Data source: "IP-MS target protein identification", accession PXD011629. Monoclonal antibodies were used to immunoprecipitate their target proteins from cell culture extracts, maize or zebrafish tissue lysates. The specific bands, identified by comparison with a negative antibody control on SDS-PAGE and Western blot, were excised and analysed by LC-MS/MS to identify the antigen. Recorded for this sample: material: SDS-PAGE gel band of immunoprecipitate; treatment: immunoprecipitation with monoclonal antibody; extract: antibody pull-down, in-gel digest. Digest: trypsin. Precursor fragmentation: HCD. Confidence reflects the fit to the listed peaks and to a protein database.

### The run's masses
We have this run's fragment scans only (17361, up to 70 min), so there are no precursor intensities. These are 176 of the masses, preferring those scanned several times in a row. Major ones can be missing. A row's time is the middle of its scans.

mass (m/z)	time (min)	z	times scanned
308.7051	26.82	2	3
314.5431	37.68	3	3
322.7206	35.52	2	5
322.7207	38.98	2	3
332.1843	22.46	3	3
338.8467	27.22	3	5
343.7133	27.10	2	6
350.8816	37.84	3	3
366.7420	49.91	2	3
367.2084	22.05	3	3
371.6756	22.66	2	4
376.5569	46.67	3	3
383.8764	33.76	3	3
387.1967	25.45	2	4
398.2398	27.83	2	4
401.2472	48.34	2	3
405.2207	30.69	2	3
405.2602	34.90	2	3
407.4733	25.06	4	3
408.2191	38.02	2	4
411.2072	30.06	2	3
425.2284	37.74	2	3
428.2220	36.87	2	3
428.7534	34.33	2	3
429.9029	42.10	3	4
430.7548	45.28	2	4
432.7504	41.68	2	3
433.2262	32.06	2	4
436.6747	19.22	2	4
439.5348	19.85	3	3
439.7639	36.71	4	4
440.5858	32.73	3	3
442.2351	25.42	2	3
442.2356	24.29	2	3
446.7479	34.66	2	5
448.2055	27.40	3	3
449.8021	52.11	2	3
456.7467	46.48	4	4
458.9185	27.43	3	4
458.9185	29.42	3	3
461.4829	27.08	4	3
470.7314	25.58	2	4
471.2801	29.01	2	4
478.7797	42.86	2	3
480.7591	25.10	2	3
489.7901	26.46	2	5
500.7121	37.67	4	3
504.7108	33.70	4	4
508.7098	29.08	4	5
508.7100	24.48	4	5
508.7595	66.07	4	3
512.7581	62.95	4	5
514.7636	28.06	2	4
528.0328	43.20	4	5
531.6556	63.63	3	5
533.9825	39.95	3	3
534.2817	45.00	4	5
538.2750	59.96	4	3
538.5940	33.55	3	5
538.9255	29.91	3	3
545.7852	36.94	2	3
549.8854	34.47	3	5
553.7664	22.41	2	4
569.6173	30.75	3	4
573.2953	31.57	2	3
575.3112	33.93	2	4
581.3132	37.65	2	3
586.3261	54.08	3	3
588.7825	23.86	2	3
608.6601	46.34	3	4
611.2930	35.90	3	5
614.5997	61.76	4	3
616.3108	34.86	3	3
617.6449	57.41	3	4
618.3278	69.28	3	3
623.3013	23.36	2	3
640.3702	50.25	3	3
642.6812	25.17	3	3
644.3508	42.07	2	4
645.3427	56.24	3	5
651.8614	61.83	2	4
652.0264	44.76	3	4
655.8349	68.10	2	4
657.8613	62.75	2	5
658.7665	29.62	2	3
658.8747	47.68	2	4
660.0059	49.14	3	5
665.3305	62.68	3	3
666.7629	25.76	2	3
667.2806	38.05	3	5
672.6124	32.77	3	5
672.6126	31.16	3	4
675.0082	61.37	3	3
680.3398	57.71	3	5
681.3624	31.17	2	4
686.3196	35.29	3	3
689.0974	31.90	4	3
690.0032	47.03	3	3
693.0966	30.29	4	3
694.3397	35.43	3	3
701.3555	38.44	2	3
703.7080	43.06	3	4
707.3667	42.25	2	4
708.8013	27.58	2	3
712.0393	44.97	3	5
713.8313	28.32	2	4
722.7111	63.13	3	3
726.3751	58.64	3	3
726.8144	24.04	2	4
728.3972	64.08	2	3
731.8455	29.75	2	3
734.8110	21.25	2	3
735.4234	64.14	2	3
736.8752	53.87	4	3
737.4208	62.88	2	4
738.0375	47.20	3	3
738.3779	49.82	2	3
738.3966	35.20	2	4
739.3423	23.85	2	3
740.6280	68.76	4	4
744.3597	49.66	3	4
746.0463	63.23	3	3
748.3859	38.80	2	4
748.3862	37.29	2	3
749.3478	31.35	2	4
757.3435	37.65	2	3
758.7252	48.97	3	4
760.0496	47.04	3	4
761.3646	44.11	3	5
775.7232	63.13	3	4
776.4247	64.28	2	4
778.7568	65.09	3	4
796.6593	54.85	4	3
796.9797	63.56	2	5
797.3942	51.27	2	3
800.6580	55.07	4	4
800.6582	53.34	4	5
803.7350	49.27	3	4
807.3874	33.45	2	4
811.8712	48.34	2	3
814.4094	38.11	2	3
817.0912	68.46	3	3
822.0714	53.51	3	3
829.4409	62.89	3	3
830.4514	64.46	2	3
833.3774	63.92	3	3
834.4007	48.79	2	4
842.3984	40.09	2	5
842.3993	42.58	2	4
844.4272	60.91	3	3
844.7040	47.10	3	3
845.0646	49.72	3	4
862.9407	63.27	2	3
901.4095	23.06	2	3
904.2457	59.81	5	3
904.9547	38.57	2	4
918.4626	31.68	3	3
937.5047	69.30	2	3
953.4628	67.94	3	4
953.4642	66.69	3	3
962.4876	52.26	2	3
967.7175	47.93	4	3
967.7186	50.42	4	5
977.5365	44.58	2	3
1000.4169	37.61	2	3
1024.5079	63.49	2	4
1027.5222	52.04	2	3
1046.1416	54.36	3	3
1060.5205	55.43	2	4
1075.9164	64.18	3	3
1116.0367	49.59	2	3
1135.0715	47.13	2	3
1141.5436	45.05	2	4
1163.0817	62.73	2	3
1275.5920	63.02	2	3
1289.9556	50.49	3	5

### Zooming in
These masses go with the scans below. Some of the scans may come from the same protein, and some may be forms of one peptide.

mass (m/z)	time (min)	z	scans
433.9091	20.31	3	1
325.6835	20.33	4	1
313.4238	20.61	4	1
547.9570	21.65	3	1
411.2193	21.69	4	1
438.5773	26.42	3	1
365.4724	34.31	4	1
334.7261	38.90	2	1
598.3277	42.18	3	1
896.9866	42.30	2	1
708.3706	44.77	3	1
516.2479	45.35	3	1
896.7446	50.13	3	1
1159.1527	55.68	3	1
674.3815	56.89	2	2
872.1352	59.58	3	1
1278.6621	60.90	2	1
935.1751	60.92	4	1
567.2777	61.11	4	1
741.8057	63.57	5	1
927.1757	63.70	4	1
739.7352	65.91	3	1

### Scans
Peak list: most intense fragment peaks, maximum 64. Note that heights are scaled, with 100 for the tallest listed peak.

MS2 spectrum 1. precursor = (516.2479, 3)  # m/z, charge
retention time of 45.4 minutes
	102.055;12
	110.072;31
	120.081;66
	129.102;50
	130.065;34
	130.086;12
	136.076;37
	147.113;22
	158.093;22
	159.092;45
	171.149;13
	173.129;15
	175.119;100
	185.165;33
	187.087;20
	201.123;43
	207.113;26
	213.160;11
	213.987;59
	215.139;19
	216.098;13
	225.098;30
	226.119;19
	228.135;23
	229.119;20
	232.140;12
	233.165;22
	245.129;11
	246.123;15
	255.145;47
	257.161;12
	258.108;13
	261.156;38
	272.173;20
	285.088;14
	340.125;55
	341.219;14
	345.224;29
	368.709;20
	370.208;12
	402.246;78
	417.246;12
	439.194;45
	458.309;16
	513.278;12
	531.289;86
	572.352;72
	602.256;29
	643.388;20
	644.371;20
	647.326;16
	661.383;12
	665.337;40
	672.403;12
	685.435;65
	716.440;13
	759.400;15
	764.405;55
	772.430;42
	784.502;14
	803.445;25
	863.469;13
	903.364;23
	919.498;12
Fragment matches: {"y1": 175.119, "y3": 345.224, "y4": 402.246, "y5": 531.289, "y6": 644.371, "y7": 759.400, "b2": 225.098, "b3": 340.125, "b4": 439.194, "b5": 602.256, "b7": 903.364, "y1-NH3": 158.093, "y2-NH3": 257.161, "y5-H2O": 513.278, "internal-GAV": 228.135, "internal-EGA": 258.108, "imm(E)": 102.055, "imm(H)": 110.072, "imm(Y)": 136.076, "imm(W)": 159.092}
Assignment: SHDVYWDIEGAVR 0.99
Protein: GPI-anchor transamidase component PIGS (PIGS, Q96S52, Homo sapiens)
Probably mixed in: VVQHSNVVINLIGR (3+, m/z 516.64): y2 232.140, y4 458.309, y5 572.352, b6 665.337, y6 685.435, b7 764.405, y7 784.502, b8 863.469

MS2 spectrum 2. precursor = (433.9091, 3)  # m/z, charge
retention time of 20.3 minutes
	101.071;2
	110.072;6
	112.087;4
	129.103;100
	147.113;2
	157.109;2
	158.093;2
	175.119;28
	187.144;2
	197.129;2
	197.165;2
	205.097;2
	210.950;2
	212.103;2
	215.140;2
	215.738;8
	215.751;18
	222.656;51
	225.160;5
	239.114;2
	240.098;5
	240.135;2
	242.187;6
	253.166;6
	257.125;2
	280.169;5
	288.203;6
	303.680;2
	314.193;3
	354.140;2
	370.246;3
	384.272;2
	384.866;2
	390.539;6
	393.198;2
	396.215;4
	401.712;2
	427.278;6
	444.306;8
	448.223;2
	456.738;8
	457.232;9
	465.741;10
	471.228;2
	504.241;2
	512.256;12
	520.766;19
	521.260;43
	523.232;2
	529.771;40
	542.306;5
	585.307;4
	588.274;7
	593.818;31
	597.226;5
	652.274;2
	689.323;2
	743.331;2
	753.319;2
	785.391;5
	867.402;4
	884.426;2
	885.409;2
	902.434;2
Fragment matches: {"y1": 175.119, "y3": 444.306, "y3++": 222.656, "y4++": 280.169, "y6++": 401.712, "y7++": 465.741, "y8++": 529.771, "y9++": 593.818, "y9+++": 396.215, "b2": 242.187, "b3": 370.246, "y1-H2O": 157.109, "y1-NH3": 158.093, "y2-NH3": 314.193, "y3-NH3": 427.278, "y4-NH3": 542.306, "y6-NH3": 785.391, "y6-NH3++": 393.198, "y7-H2O++": 456.738, "y7-NH3++": 457.232, "y8-H2O++": 520.766, "y8-NH3++": 521.260, "y9-NH3++": 585.307, "b2-NH3": 225.160, "internal-QQ": 257.125, "imm(Q)": 101.071, "imm(R-NH3)": 112.087}
Assignment: LKQQNEDLRR 0.99
Protein: Alpha-(1,6)-fucosyltransferase (FUT8, Q9BYC5, Homo sapiens)

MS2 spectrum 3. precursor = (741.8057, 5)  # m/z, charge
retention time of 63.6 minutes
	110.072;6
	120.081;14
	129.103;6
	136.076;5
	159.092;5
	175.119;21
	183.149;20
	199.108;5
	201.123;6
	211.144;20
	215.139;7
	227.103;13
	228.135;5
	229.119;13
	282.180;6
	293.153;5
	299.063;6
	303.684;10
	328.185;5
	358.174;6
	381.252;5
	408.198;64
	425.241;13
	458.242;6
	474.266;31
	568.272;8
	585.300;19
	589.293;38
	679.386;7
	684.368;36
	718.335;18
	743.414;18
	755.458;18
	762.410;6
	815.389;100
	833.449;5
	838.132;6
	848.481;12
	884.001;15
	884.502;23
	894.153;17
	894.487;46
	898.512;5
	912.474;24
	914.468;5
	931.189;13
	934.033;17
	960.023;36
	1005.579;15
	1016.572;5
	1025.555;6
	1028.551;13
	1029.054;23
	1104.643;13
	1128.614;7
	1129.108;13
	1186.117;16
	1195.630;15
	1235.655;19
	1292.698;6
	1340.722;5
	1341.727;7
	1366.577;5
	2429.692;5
Fragment matches: {"y1": 175.119, "y4": 474.266, "y5": 589.293, "y6": 718.335, "y7": 815.389, "y7++": 408.198, "y11": 1195.630, "y15++": 833.449, "y17++": 960.023, "y18++": 1028.551, "y20++": 1128.614, "y21++": 1186.117, "y22++": 1235.655, "y24++": 1340.722, "y24+++": 894.153, "b3": 358.174, "b5": 585.300, "b5++": 293.153, "b6": 684.368, "b8": 912.474, "b9": 1025.555, "b25+++": 931.189, "b2-NH3": 227.103, "b5-NH3": 568.272, "internal-LP-CO": 183.149, "internal-SL": 201.123, "internal-LP": 211.144, "internal-VQ": 228.135, "internal-VE": 229.119, "internal-PLA": 282.180, "internal-VVE": 328.185, "internal-PLAV": 381.252, "internal-PIVD": 425.241, "imm(H)": 110.072, "imm(Y)": 136.076, "y24+++ isotope": 894.487, "y18++ isotope": 1029.054, "y20++ isotope": 1129.108}
Assignment: DKNVQVVELPIVDSLHPRPPYLPLAVPEDLADR 0.99
Protein: Alpha-(1,6)-fucosyltransferase (FUT8, Q9BYC5, Homo sapiens)

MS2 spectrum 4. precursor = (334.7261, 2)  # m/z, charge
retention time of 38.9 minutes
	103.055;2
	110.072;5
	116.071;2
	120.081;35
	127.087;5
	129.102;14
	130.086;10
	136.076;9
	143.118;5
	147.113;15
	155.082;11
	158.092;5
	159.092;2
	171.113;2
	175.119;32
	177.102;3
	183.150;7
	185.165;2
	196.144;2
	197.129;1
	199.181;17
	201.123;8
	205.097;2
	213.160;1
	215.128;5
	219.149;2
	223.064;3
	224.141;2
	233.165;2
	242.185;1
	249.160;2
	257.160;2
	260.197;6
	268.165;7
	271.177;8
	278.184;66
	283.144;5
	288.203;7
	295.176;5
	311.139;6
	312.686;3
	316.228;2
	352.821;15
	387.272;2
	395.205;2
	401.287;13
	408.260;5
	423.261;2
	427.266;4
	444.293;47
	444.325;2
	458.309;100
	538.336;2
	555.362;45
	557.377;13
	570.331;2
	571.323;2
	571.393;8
Fragment matches: -
Assignment: none found

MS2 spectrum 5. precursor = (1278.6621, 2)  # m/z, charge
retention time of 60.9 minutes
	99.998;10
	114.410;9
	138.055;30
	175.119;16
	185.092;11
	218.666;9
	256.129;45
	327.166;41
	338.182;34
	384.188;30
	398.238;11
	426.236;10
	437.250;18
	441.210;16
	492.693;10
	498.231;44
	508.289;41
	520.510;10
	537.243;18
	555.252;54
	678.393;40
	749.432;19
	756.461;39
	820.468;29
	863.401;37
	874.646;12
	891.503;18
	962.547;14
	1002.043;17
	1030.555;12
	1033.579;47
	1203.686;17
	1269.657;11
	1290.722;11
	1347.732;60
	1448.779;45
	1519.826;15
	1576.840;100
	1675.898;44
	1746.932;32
Fragment matches: {"y1": 175.119, "y2": 338.182, "y3": 437.250, "y4": 508.289, "y6": 678.393, "y7": 749.432, "y8": 820.468, "y9": 891.503, "y10": 962.547, "y11": 1033.579, "y13": 1203.686, "y14": 1290.722, "y15": 1347.732, "y16": 1448.779, "y17": 1519.826, "y18": 1576.840, "y19": 1675.898, "b2": 185.092, "b3": 256.129, "b4": 327.166, "b5": 384.188, "b6": 441.210, "b7": 498.231, "b8": 555.252, "b8-H2O": 537.243, "b12-H2O": 863.401, "prec-H2O++": 1269.657, "internal-PGTAV": 426.236}
Assignment: [Acetyl]-AAAAGGGGPGTAVGATGSGIAAAAAGLAVYR 0.99
Protein: SWI/SNF complex subunit SMARCC1 (SMARCC1, Q92922, Homo sapiens)

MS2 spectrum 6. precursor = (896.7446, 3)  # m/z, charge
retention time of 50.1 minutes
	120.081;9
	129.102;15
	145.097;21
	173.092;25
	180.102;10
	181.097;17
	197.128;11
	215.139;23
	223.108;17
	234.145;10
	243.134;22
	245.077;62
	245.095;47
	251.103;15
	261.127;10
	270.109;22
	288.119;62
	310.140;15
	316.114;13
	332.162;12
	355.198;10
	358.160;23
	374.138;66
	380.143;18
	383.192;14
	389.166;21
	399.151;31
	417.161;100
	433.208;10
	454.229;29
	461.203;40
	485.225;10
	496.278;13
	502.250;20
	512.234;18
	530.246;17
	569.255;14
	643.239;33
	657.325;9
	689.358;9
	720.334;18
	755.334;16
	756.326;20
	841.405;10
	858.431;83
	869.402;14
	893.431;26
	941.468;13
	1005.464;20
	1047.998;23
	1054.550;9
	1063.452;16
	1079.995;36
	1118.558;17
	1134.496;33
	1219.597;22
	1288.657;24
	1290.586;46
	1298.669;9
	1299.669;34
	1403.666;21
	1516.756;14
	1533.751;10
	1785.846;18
Fragment matches: {"y2": 234.145, "y4": 454.229, "y5": 569.255, "y6": 755.334, "y9": 1063.452, "y10": 1134.496, "y12": 1290.586, "y13": 1403.666, "y14": 1516.756, "y17": 1785.846, "y17++": 893.431, "y20++": 1079.995, "b2": 173.092, "b3": 288.119, "b4": 417.161, "b5": 530.246, "y1-H2O": 129.102, "y20-CH4SO++": 1047.998, "b3-H2O": 270.109, "b4-H2O": 399.151, "b5-H2O": 512.234, "b7-H2O": 756.326, "a2": 145.097, "a4": 389.166, "a5": 502.250, "internal-ADE": 316.114, "internal-DEI": 358.160, "internal-PM[Oxidation]E": 374.138, "internal-PGDI": 383.192, "internal-PGDII": 496.278, "internal-PM[Oxidation]EPGD": 643.239}
Assignment: TADEIPM[Oxidation]EPGDIIGVAGNHWDGYSK 0.99
Protein: Alpha-(1,6)-fucosyltransferase (FUT8, Q9BYC5, Homo sapiens)

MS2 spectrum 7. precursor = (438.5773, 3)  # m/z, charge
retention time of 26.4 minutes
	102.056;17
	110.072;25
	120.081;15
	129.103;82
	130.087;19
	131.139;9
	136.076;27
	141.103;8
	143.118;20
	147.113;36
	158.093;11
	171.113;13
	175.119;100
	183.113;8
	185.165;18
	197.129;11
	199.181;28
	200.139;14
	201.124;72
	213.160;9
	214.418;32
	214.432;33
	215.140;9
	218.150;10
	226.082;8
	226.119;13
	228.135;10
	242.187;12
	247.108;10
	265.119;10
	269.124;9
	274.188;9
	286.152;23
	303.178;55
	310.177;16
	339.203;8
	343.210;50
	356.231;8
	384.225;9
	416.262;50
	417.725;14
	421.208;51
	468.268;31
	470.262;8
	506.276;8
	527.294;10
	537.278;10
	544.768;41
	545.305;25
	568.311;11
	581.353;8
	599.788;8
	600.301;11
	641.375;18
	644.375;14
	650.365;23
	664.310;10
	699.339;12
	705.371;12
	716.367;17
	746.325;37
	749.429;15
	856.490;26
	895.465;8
Fragment matches: {"y1": 175.119, "y2": 303.178, "y3": 416.262, "y4": 545.305, "y6": 716.367, "b2": 242.187, "b3": 356.231, "b9++": 506.276, "y1-NH3": 158.093, "y2-NH3": 286.152, "y4-H2O": 527.294, "y6-NH3": 699.339, "b3-NH3": 339.203, "imm(E)": 102.056}
Assignment: LKNLEGNELQR 0.99
Protein: Alpha-(1,6)-fucosyltransferase (FUT8, Q9BYC5, Homo sapiens)

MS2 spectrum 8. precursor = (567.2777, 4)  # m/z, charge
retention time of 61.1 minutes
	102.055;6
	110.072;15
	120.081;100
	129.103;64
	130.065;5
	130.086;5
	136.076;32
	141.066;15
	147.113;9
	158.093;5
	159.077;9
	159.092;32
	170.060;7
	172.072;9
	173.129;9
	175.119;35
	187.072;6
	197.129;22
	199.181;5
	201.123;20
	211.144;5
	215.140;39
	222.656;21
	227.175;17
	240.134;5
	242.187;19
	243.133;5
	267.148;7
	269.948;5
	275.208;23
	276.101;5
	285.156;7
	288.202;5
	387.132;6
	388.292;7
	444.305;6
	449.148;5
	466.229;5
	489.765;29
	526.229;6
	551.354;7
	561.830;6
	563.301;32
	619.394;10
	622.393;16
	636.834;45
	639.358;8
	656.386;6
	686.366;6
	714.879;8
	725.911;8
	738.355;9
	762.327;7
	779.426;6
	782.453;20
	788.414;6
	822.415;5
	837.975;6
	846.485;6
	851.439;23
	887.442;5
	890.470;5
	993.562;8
Fragment matches: {"y1": 175.119, "y3": 444.305, "y3++": 222.656, "y5": 656.386, "y8++": 489.765, "y9++": 563.301, "y10++": 636.834, "y11++": 686.366, "y12++": 714.879, "y13++": 788.414, "b2": 243.133, "y1-NH3": 158.093, "y5-NH3": 639.358, "b4-H2O": 526.229, "a1": 102.055, "a2": 215.140, "internal-WDM[Oxidation]": 449.148, "imm(H)": 110.072, "imm(F)": 120.081, "imm(W)": 159.092}
Assignment: EIWDM[Oxidation]FGVFFANHPDLRR 0.99
Protein: NADH dehydrogenase [ubiquinone] iron-sulfur protein 3, mitochondrial (NDUFS3, O75489, Homo sapiens)
Probably mixed in: ADLEM[Oxidation]QIESLKEELAYLKK (4+, m/z 567.55): y1 147.113, b2 187.072, y2 275.208, y3 388.292, y4 551.354, y5 622.393, y8 993.562

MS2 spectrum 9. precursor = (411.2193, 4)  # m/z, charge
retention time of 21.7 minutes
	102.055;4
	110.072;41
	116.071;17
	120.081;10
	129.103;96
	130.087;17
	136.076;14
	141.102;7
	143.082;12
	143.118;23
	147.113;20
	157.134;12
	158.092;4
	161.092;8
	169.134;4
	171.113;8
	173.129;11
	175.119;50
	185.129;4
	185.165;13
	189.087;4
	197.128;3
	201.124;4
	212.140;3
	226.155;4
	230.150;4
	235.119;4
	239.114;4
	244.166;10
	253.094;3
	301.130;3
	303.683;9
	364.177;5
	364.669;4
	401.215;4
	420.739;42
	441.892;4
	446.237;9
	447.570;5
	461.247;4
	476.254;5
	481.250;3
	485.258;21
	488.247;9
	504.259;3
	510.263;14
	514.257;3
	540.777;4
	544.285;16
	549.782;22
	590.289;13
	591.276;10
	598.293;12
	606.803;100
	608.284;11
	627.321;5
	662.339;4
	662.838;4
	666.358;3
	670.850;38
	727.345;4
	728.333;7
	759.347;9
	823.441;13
Fragment matches: {"y1": 175.119, "y3": 401.215, "y4": 488.247, "y7++": 420.739, "y8++": 485.258, "y9++": 549.782, "y10++": 606.803, "y11++": 670.850, "y11+++": 447.570, "y12+++": 481.250, "y13+++": 510.263, "b2": 201.124, "y1-NH3": 158.092, "y5-NH3": 627.321, "y7-NH3": 823.441, "y8-H2O++": 476.254, "y9-H2O++": 540.777, "y10-NH3++": 598.293, "y11-NH3++": 662.339, "a2": 173.129, "internal-ST-CO": 161.092, "internal-PV-CO": 169.134, "internal-ST": 189.087, "internal-PV": 197.128, "internal-TK-H2O": 212.140, "internal-TK": 230.150, "internal-PVRSPE": 666.358, "imm(E)": 102.055, "y11-NH3++ isotope": 662.838}
Assignment: ISTKNEEPVRSPER 0.99
Protein: SWI/SNF complex subunit SMARCC1 (SMARCC1, Q92922, Homo sapiens)

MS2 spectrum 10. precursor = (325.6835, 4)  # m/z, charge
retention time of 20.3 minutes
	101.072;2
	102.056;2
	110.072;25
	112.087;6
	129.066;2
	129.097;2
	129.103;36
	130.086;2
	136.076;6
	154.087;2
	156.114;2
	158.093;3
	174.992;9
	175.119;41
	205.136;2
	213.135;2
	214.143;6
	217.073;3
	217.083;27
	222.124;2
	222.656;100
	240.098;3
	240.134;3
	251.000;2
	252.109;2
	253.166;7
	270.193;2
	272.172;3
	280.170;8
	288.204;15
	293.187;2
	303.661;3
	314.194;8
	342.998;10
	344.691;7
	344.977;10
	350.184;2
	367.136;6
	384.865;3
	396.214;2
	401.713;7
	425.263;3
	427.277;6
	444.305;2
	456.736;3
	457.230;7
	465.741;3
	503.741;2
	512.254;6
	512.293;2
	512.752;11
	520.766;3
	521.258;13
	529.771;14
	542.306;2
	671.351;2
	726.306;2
Same neutral mass as scan 2, in a different charge state and at about the same time. Shared peaks include that scan's y1, y3, y3++, y4++, y6++, y7++, y8++ and y9+++.
Fragment matches: {"y1": 175.119, "y3": 444.305, "y3++": 222.656, "y4++": 280.170, "y5++": 344.691, "y6++": 401.713, "y7++": 465.741, "y8++": 529.771, "y9+++": 396.214, "y1-NH3": 158.093, "y2-NH3": 314.194, "y3-NH3": 427.277, "y3-NH3++": 214.143, "y4-NH3": 542.306, "y5-NH3": 671.351, "y7-H2O++": 456.736, "y7-NH3++": 457.230, "y8-H2O++": 520.766, "y8-NH3++": 521.258, "internal-LR": 270.193, "imm(Q)": 101.072, "imm(E)": 102.056, "imm(R-NH3)": 112.087}
Assignment: LKQQNEDLRR 0.99
Protein: Alpha-(1,6)-fucosyltransferase (FUT8, Q9BYC5, Homo sapiens)

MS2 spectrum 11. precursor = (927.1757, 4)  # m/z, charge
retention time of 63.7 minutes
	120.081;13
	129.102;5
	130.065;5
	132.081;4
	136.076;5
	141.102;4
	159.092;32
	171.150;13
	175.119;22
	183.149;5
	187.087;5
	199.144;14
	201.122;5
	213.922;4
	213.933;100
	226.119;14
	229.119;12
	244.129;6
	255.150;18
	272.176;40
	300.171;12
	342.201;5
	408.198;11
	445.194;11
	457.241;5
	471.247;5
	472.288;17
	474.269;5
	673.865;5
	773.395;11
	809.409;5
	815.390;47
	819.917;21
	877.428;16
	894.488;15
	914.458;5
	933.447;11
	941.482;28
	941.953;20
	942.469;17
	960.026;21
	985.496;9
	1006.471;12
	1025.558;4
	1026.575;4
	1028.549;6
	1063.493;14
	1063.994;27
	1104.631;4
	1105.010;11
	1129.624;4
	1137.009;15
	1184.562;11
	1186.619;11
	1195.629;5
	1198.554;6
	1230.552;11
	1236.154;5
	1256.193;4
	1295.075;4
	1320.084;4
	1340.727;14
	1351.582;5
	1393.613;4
Fragment matches: {"y1": 175.119, "y11++": 673.865, "y13++": 819.917, "y14++": 877.428, "y15++": 941.953, "y16++": 1006.471, "y17++": 1063.493, "y18++": 1137.009, "y21++": 1351.582, "b2": 300.171, "y18-CH4SO++": 1105.010, "a2": 272.176, "internal-ILD": 342.201, "internal-LDTD": 445.194, "imm(F)": 120.081, "imm(Y)": 136.076, "imm(W)": 159.092, "y17++ isotope": 1063.994}
Assignment: WILDTDIFNEWM[Oxidation]NEEDYEVDENRKPVSFR 0.90
Protein: SWI/SNF complex subunit SMARCC1 (SMARCC1, Q92922, Homo sapiens)

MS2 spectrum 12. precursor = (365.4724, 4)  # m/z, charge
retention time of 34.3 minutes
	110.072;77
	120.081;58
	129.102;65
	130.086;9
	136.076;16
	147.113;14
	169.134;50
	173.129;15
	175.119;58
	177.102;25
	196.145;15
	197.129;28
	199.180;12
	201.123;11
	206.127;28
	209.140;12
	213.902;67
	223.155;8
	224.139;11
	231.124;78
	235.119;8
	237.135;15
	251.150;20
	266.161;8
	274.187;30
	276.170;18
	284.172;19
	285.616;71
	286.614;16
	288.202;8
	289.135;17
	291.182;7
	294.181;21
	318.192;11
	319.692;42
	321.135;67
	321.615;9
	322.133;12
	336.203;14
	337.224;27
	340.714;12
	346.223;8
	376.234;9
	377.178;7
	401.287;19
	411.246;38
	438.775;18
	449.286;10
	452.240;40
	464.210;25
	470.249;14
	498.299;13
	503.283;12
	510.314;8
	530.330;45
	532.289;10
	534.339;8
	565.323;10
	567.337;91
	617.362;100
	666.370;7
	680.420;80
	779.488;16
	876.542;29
Fragment matches: {"y1": 175.119, "y2": 274.187, "y3": 411.246, "y3++": 206.127, "y4": 510.314, "y5": 567.337, "y5++": 284.172, "y6": 680.420, "y6++": 340.714, "y7": 779.488, "y8": 876.542, "y8++": 438.775, "b5-H2O": 565.323, "internal-VHV": 336.203, "internal-GFKH": 470.249, "imm(H)": 110.072, "imm(F)": 120.081}
Assignment: LGFKHPVIGVHVR 0.99
Protein: Alpha-(1,6)-fucosyltransferase (FUT8, Q9BYC5, Homo sapiens)

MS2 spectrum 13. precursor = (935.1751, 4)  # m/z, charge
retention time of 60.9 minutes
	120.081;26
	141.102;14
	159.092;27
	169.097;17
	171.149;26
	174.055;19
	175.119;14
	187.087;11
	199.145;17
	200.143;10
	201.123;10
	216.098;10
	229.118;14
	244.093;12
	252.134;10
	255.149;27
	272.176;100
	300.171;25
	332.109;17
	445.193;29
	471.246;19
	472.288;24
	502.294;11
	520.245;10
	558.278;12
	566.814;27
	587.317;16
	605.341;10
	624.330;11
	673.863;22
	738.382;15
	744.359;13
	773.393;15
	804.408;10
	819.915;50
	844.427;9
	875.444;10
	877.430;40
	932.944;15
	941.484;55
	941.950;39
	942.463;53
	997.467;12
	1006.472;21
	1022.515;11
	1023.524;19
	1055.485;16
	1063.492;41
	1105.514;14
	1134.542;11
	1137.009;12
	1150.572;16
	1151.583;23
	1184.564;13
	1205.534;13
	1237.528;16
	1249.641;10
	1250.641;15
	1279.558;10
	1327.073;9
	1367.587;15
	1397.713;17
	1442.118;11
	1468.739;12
Against scan 11, the neutral mass is about 32.00 Da heavier. The peaks in common include that scan's y1, y11++, y13++, y14++, y15++, y16++, y17++ and y18++. Moved by the same mass, divided by the ion's charge: scan 11's y21++ to 1367.587.
Fragment matches: {"y1": 175.119, "y5": 605.341, "y8++": 502.294, "y9++": 566.814, "y10++": 624.330, "y11++": 673.863, "y12++": 738.382, "y13++": 819.915, "y14++": 877.430, "y15++": 941.950, "y16++": 1006.472, "y17++": 1063.492, "y18++": 1137.009, "y21++": 1367.587, "b2": 300.171, "b6": 744.359, "y15-H2O++": 932.944, "y16-H2O++": 997.467, "y19-NH3++": 1237.528, "a2": 272.176, "internal-LD-CO": 201.123, "internal-NE-CO": 216.098, "internal-LD": 229.118, "internal-NE": 244.093, "internal-DTD": 332.109, "internal-LDTD": 445.193, "imm(F)": 120.081, "imm(W)": 159.092}
Assignment: WILDTDIFNEW[Dioxidation]M[Oxidation]NEEDYEVDENRKPVSFR 0.85
Protein: SWI/SNF complex subunit SMARCC1 (SMARCC1, Q92922, Homo sapiens)

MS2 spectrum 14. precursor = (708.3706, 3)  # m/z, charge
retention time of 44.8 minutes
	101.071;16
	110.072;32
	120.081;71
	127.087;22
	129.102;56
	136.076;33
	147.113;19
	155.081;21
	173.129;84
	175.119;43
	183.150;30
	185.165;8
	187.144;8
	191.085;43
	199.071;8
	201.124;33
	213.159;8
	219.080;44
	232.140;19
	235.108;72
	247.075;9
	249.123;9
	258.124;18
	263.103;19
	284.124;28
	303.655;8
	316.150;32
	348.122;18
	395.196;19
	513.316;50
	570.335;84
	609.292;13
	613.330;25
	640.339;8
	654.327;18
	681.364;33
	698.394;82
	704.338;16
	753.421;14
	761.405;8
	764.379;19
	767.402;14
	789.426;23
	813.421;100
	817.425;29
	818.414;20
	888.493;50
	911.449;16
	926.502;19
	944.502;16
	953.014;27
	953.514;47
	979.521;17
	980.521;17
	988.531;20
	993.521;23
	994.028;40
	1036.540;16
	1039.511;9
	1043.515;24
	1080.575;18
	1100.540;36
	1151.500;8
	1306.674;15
Fragment matches: {"y1": 175.119, "y2": 232.140, "y5": 513.316, "y6": 570.335, "y7": 698.394, "y8": 813.421, "y9": 926.502, "y11": 1080.575, "y13": 1306.674, "y17++": 888.493, "y18++": 953.014, "y19++": 988.531, "b2": 219.080, "b3": 348.122, "b6": 704.338, "b7": 817.425, "b9": 1043.515, "b10": 1100.540, "y7-NH3": 681.364, "y18-NH3++": 944.502, "y19-H2O++": 979.521, "b2-CH4SO": 155.081, "b3-CH4SO": 284.124, "b6-CH4SO": 640.339, "b7-CH4SO": 753.421, "b10-CH4SO": 1036.540, "a2": 191.085, "a7": 789.426, "internal-SL-CO": 173.129, "internal-SL": 201.124, "imm(Q)": 101.071, "y18++ isotope": 953.514}
Assignment: M[Oxidation]AESLRIPEGPIDQGPAIGR 0.99
Protein: Alpha-(1,6)-fucosyltransferase (FUT8, Q9BYC5, Homo sapiens)

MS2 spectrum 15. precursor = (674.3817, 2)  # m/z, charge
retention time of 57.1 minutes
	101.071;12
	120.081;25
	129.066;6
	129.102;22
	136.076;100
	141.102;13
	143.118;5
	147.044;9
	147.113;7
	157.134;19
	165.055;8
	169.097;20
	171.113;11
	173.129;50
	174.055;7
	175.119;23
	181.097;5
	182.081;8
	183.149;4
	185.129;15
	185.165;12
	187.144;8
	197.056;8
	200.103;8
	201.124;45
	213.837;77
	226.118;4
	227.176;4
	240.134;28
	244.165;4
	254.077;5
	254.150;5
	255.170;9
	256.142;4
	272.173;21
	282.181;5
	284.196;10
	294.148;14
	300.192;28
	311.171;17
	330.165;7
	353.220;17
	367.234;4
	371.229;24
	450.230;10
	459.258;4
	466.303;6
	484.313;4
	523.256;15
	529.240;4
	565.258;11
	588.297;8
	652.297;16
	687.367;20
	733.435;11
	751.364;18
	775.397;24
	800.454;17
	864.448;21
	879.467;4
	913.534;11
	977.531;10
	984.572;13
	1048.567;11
Fragment matches: {"y1": 147.113, "y2": 294.148, "y4": 523.256, "y5": 652.297, "y6": 751.364, "y7": 864.448, "y8": 977.531, "y9": 1048.567, "b2": 201.124, "b3": 300.192, "b4": 371.229, "b5": 484.313, "y1-H2O": 129.102, "y4-CH4SO": 459.258, "y5-CH4SO": 588.297, "y6-CH4SO": 687.367, "y7-CH4SO": 800.454, "y8-CH4SO": 913.534, "y9-CH4SO": 984.572, "b3-H2O": 282.181, "b4-H2O": 353.220, "b5-H2O": 466.303, "a2": 173.129, "internal-LVA": 284.196, "internal-VET": 330.165, "imm(Q)": 101.071}
Assignment: SLVALLVETQM[Oxidation]K 0.99
Protein: SWI/SNF complex subunit SMARCC1 (SMARCC1, Q92922, Homo sapiens) (or a close relative)

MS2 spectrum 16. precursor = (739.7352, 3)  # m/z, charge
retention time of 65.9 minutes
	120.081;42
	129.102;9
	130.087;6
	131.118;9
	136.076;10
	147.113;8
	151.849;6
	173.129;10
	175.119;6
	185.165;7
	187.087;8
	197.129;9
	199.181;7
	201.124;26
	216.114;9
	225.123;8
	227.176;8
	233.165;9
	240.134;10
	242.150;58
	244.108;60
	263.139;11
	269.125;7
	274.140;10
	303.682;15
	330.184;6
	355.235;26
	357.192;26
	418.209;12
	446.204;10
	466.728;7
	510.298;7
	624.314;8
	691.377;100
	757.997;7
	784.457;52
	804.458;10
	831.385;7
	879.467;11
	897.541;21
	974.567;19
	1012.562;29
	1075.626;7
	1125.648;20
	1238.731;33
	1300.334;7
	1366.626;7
Fragment matches: {"y1": 147.113, "y6": 691.377, "y7": 804.458, "y9": 974.567, "b2": 244.108, "b3": 357.192, "y1-H2O": 129.102, "y1-NH3": 130.087, "a2": 216.114, "internal-PANY": 446.204, "imm(Y)": 136.076}
Assignment: GWLLASLDGQTTGLIPANYVK 0.90
Protein: Peroxisomal membrane protein PEX13 (PEX13, Q92968, Homo sapiens)
Probably mixed in: IQLLDLPGIIEGAK (2+, m/z 740.44): b2 242.150, b3 355.235, y8 784.457, y9 897.541, y10 1012.562, y11 1125.648, y12 1238.731

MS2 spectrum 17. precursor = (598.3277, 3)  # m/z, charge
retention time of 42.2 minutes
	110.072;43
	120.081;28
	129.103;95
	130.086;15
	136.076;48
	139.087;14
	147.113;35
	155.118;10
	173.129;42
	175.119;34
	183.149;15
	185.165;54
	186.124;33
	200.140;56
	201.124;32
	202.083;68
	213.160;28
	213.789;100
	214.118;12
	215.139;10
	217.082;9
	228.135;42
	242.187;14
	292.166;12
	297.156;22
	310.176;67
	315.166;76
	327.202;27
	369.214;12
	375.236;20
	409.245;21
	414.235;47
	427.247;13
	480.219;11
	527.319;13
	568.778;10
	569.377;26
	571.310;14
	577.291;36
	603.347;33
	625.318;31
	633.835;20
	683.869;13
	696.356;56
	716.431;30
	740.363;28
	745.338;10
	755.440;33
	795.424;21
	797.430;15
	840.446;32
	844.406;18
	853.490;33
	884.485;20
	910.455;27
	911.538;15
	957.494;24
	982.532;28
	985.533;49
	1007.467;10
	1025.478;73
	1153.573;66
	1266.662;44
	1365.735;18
Fragment matches: {"y1": 147.113, "y2": 310.176, "y3": 409.245, "y5": 625.318, "y6": 696.356, "y7": 795.424, "y8": 910.455, "y9": 1025.478, "y10": 1153.573, "y10++": 577.291, "y11": 1266.662, "y11++": 633.835, "y12": 1365.735, "y15++": 840.446, "b2": 201.124, "b3": 315.166, "b5": 527.319, "y1-H2O": 129.103, "y1-NH3": 130.086, "y2-H2O": 292.166, "y9-H2O": 1007.467, "y10-NH3++": 568.778, "b3-H2O": 297.156, "b13-H2O++": 683.869, "a2": 173.129, "internal-IV-CO": 185.165, "internal-NI-CO": 200.140, "internal-SN": 202.083, "internal-IV": 213.160, "internal-SE": 217.082, "internal-NI": 228.135, "internal-IK": 242.187, "internal-NIV": 327.202, "internal-SNIV": 414.235, "imm(Y)": 136.076}
Assignment: ISNIVIKDDVASEVYK 0.99
Protein: GPI-anchor transamidase component PIGS (PIGS, Q96S52, Homo sapiens)

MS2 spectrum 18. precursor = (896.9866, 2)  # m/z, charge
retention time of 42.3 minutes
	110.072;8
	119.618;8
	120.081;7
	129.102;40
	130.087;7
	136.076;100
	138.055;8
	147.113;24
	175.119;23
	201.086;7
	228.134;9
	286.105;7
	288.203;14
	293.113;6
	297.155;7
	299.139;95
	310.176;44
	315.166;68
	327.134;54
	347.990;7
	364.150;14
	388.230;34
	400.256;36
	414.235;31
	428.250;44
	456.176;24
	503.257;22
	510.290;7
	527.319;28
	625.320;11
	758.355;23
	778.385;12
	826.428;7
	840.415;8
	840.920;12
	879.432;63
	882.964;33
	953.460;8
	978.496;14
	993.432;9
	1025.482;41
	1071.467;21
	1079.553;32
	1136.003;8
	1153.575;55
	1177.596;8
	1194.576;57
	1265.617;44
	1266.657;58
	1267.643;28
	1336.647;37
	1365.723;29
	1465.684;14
The same neutral mass as scan 17, at another charge and at about the same time. Shared peaks include scan 17's b5, y1, y2, y5, y9, y10, y11 and y12.
Fragment matches: {"y1": 147.113, "y2": 310.176, "y5": 625.320, "y9": 1025.482, "y10": 1153.575, "y11": 1266.657, "y12": 1365.723, "b3": 315.166, "b4": 428.250, "b5": 527.319, "y1-H2O": 129.102, "y1-NH3": 130.087, "b3-H2O": 297.155, "b5-NH3": 510.290, "a4": 400.256, "internal-SNIV": 414.235, "imm(Y)": 136.076}
Assignment: ISNIVIKDDVASEVYK 0.99
Protein: GPI-anchor transamidase component PIGS (PIGS, Q96S52, Homo sapiens)
Probably mixed in: YYEAADTVTQFDNVR (2+, m/z 896.41): y1 175.119, b2 327.134, y3 388.230, b3 456.176, y4 503.257, y6 778.385, y7 879.432, y8 978.496, y9 1079.553, y10 1194.576, y11 1265.617, y12 1336.647, y13 1465.684

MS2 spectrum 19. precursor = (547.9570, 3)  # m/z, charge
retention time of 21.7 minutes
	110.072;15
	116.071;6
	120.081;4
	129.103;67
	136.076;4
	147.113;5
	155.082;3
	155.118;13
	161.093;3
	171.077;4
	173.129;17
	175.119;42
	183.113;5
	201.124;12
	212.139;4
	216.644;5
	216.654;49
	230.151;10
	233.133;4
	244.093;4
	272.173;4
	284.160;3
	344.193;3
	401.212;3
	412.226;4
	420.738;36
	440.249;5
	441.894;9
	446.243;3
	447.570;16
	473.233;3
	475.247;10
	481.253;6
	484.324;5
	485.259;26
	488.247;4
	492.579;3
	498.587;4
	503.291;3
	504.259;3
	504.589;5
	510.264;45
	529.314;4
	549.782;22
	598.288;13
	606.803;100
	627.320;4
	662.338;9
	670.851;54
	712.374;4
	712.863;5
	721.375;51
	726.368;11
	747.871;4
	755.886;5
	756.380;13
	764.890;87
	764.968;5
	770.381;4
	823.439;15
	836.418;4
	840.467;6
Same neutral mass as scan 9, in a different charge state and at about the same time. Recurring here: scan 9's y7++, y8++, y9++, y10++, y11++, y11+++, y12+++ and y13+++.
Fragment matches: {"y1": 175.119, "y3": 401.212, "y4": 488.247, "y7": 840.467, "y7++": 420.738, "y8++": 485.259, "y9++": 549.782, "y10++": 606.803, "y11++": 670.851, "y11+++": 447.570, "y12++": 721.375, "y12+++": 481.253, "y13++": 764.890, "y13+++": 510.264, "b2": 201.124, "y5-NH3": 627.320, "y7-NH3": 823.439, "y7-NH3++": 412.226, "y10-NH3++": 598.288, "y11-NH3++": 662.338, "y12-H2O++": 712.374, "y12-NH3++": 712.863, "y13-H2O++": 755.886, "y13-NH3++": 756.380, "b2-H2O": 183.113, "b3-H2O": 284.160, "a2": 173.129, "internal-TK-H2O": 212.139, "internal-TK": 230.151, "internal-NE": 244.093, "internal-TKN": 344.193, "internal-TKNE": 473.233}
Assignment: ISTKNEEPVRSPER 0.99
Protein: SWI/SNF complex subunit SMARCC1 (SMARCC1, Q92922, Homo sapiens)

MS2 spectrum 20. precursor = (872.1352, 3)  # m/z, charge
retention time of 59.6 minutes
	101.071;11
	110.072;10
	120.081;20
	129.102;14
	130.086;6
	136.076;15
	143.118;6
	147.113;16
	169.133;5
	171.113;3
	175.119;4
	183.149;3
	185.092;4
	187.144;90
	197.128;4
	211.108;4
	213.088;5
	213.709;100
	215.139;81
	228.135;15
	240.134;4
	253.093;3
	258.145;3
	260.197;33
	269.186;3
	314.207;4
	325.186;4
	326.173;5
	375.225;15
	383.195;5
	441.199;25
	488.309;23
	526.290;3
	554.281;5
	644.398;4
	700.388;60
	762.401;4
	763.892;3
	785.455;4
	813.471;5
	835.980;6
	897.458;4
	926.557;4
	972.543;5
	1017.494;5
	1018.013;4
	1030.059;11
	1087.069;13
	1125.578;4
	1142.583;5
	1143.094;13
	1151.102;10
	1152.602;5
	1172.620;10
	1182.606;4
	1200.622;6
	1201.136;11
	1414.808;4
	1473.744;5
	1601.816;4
Fragment matches: {"y1": 147.113, "y2": 260.197, "y3": 375.225, "y4": 488.309, "y6": 700.388, "y7": 813.471, "y8": 926.557, "y13++": 785.455, "y14++": 835.980, "y16++": 972.543, "y17++": 1030.059, "y18++": 1087.069, "y19++": 1151.102, "b2": 215.139, "b3": 314.207, "y1-H2O": 129.102, "y1-NH3": 130.086, "y19-NH3++": 1142.583, "b2-H2O": 197.128, "a2": 187.144, "internal-PD-CO": 185.092, "internal-PD": 213.088, "internal-VQ": 228.135, "internal-PNI": 325.186, "internal-IPD": 326.173, "internal-PDID": 441.199, "internal-PDIDL": 554.281, "imm(Q)": 101.071, "imm(Y)": 136.076, "y19-NH3++ isotope": 1143.094}
Assignment: TLVQNN[Deamidated]C[Carbamidomethyl]LTRPNIYLIPDIDLK 0.85; alternatively TLVQN[Deamidated]NC[Carbamidomethyl]LTRPNIYLIPDIDLK 0.10
Protein: SWI/SNF complex subunit SMARCC1 (SMARCC1, Q92922, Homo sapiens)

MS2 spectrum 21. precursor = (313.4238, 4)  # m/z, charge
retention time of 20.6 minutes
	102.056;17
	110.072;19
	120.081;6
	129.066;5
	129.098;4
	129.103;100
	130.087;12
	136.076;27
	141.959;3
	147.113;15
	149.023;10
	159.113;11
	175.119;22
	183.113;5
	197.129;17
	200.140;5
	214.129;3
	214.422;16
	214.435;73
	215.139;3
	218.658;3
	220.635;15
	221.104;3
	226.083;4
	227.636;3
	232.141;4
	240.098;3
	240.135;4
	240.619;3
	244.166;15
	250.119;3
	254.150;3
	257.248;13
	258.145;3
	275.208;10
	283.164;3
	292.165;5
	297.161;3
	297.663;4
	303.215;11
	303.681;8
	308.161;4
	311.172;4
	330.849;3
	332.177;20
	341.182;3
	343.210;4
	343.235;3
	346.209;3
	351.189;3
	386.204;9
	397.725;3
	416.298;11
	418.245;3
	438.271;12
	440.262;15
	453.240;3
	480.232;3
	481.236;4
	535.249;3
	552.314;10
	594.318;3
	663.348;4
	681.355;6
Fragment matches: {"y1": 147.113, "y2": 275.208, "y3": 438.271, "y4": 552.314, "y5": 681.355, "y5++": 341.182, "y6++": 397.725, "y8+++": 351.189, "b2": 200.140, "y1-H2O": 129.103, "y1-NH3": 130.087, "y5-H2O": 663.348, "y5-H2O++": 332.177, "y7-NH3++": 453.240, "b2-NH3": 183.113, "b3-H2O": 311.172, "b8-NH3++": 480.232, "internal-KEQ": 386.204, "internal-ENYK": 535.249, "imm(E)": 102.056, "imm(Y)": 136.076}
Assignment: AKEQIENYKK 0.99
Protein: Alpha-(1,6)-fucosyltransferase (FUT8, Q9BYC5, Homo sapiens)

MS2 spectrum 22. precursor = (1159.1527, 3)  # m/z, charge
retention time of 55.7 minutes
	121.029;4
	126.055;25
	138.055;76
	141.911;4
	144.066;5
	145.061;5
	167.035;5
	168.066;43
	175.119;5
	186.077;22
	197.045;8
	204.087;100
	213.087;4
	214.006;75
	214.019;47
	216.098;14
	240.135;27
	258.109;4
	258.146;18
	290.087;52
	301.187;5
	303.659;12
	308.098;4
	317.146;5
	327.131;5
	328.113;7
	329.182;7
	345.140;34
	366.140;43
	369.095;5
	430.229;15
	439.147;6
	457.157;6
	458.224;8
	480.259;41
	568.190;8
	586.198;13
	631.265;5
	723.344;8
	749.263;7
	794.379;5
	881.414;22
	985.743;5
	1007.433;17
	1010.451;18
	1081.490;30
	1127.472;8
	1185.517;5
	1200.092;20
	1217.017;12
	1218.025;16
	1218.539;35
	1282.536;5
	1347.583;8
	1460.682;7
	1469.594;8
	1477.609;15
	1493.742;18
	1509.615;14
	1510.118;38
Fragment matches: {"y1": 175.119, "y4": 480.259, "y6": 723.344, "y7": 794.379, "y8": 881.414, "y9": 1010.451, "y10": 1081.490, "y11": 1218.539, "y12": 1347.583, "y13": 1460.682, "y20++": 1217.017, "y25++": 1509.615, "b3": 258.146, "b4": 329.182, "b5": 458.224, "y25-CH4SO++": 1477.609, "b3-H2O": 240.135, "a4": 301.187, "a5": 430.229, "internal-SGA": 216.098, "internal-GAE": 258.109, "internal-PDD": 328.113, "internal-SGAE": 345.140, "internal-EPDD": 457.157, "internal-PDDEE": 586.198, "internal-PDDEEY": 749.263, "y25++ isotope": 1510.118}
Assignment: LSGAEPDDEEYQEFEEM[Oxidation]LEHAESAQDFASR 0.90
Protein: Vacuole membrane protein 1 (VMP1, Q96GC9, Homo sapiens)

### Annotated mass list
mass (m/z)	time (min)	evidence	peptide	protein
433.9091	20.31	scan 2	LKQQNEDLRR	FUT8
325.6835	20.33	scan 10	LKQQNEDLRR	FUT8
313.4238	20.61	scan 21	AKEQIENYKK	FUT8
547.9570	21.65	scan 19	ISTKNEEPVRSPER	SMARCC1
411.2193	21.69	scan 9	ISTKNEEPVRSPER	SMARCC1
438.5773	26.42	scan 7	LKNLEGNELQR	FUT8
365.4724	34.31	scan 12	LGFKHPVIGVHVR	FUT8
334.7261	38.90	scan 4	no label	-
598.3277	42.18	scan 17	ISNIVIKDDVASEVYK	PIGS
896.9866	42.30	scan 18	ISNIVIKDDVASEVYK	PIGS
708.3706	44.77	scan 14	M[Oxidation]AESLRIPEGPIDQGPAIGR	FUT8
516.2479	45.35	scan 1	SHDVYWDIEGAVR	PIGS
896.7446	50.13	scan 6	TADEIPM[Oxidation]EPGDIIGVAGNHWDGYSK	FUT8
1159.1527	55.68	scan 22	LSGAEPDDEEYQEFEEM[Oxidation]LEHAESAQDFASR	VMP1
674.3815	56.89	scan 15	SLVALLVETQM[Oxidation]K	SMARCC1 (or a close relative)
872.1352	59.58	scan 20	TLVQNN[Deamidated]C[Carbamidomethyl]LTRPNIYLIPDIDLK (site uncertain)	SMARCC1
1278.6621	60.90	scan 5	[Acetyl]-AAAAGGGGPGTAVGATGSGIAAAAAGLAVYR	SMARCC1
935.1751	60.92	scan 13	WILDTDIFNEW[Dioxidation]M[Oxidation]NEEDYEVDENRKPVSFR	SMARCC1
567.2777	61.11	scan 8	EIWDM[Oxidation]FGVFFANHPDLRR	NDUFS3
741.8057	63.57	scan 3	DKNVQVVELPIVDSLHPRPPYLPLAVPEDLADR	FUT8
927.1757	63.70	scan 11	WILDTDIFNEWM[Oxidation]NEEDYEVDENRKPVSFR	SMARCC1
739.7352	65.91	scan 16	GWLLASLDGQTTGLIPANYVK	PEX13

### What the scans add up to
- Scans 1, 17 and 18: 2 peptides of GPI-anchor transamidase component PIGS (PIGS, Q96S52, Homo sapiens). These scans cover residues 240-252 and 452-467 of its 555 residues.
- Scans 2, 3, 6, 7, 10, 12, 14 and 21: 7 peptides of Alpha-(1,6)-fucosyltransferase (FUT8, Q9BYC5, Homo sapiens). These scans cover residues 53-82, 93-102, 137-147, 283-315, 353-365 and 517-541 of its 575 residues.
- Scans 5, 9, 11, 13, 15, 19 and 20: 5 peptides of SWI/SNF complex subunit SMARCC1 (SMARCC1, Q92922, Homo sapiens). These scans cover residues 2-32, 158-179, 269-297, 300-313 and 894-905 of its 1105 residues. 1 of the peptides could also come from a close relative.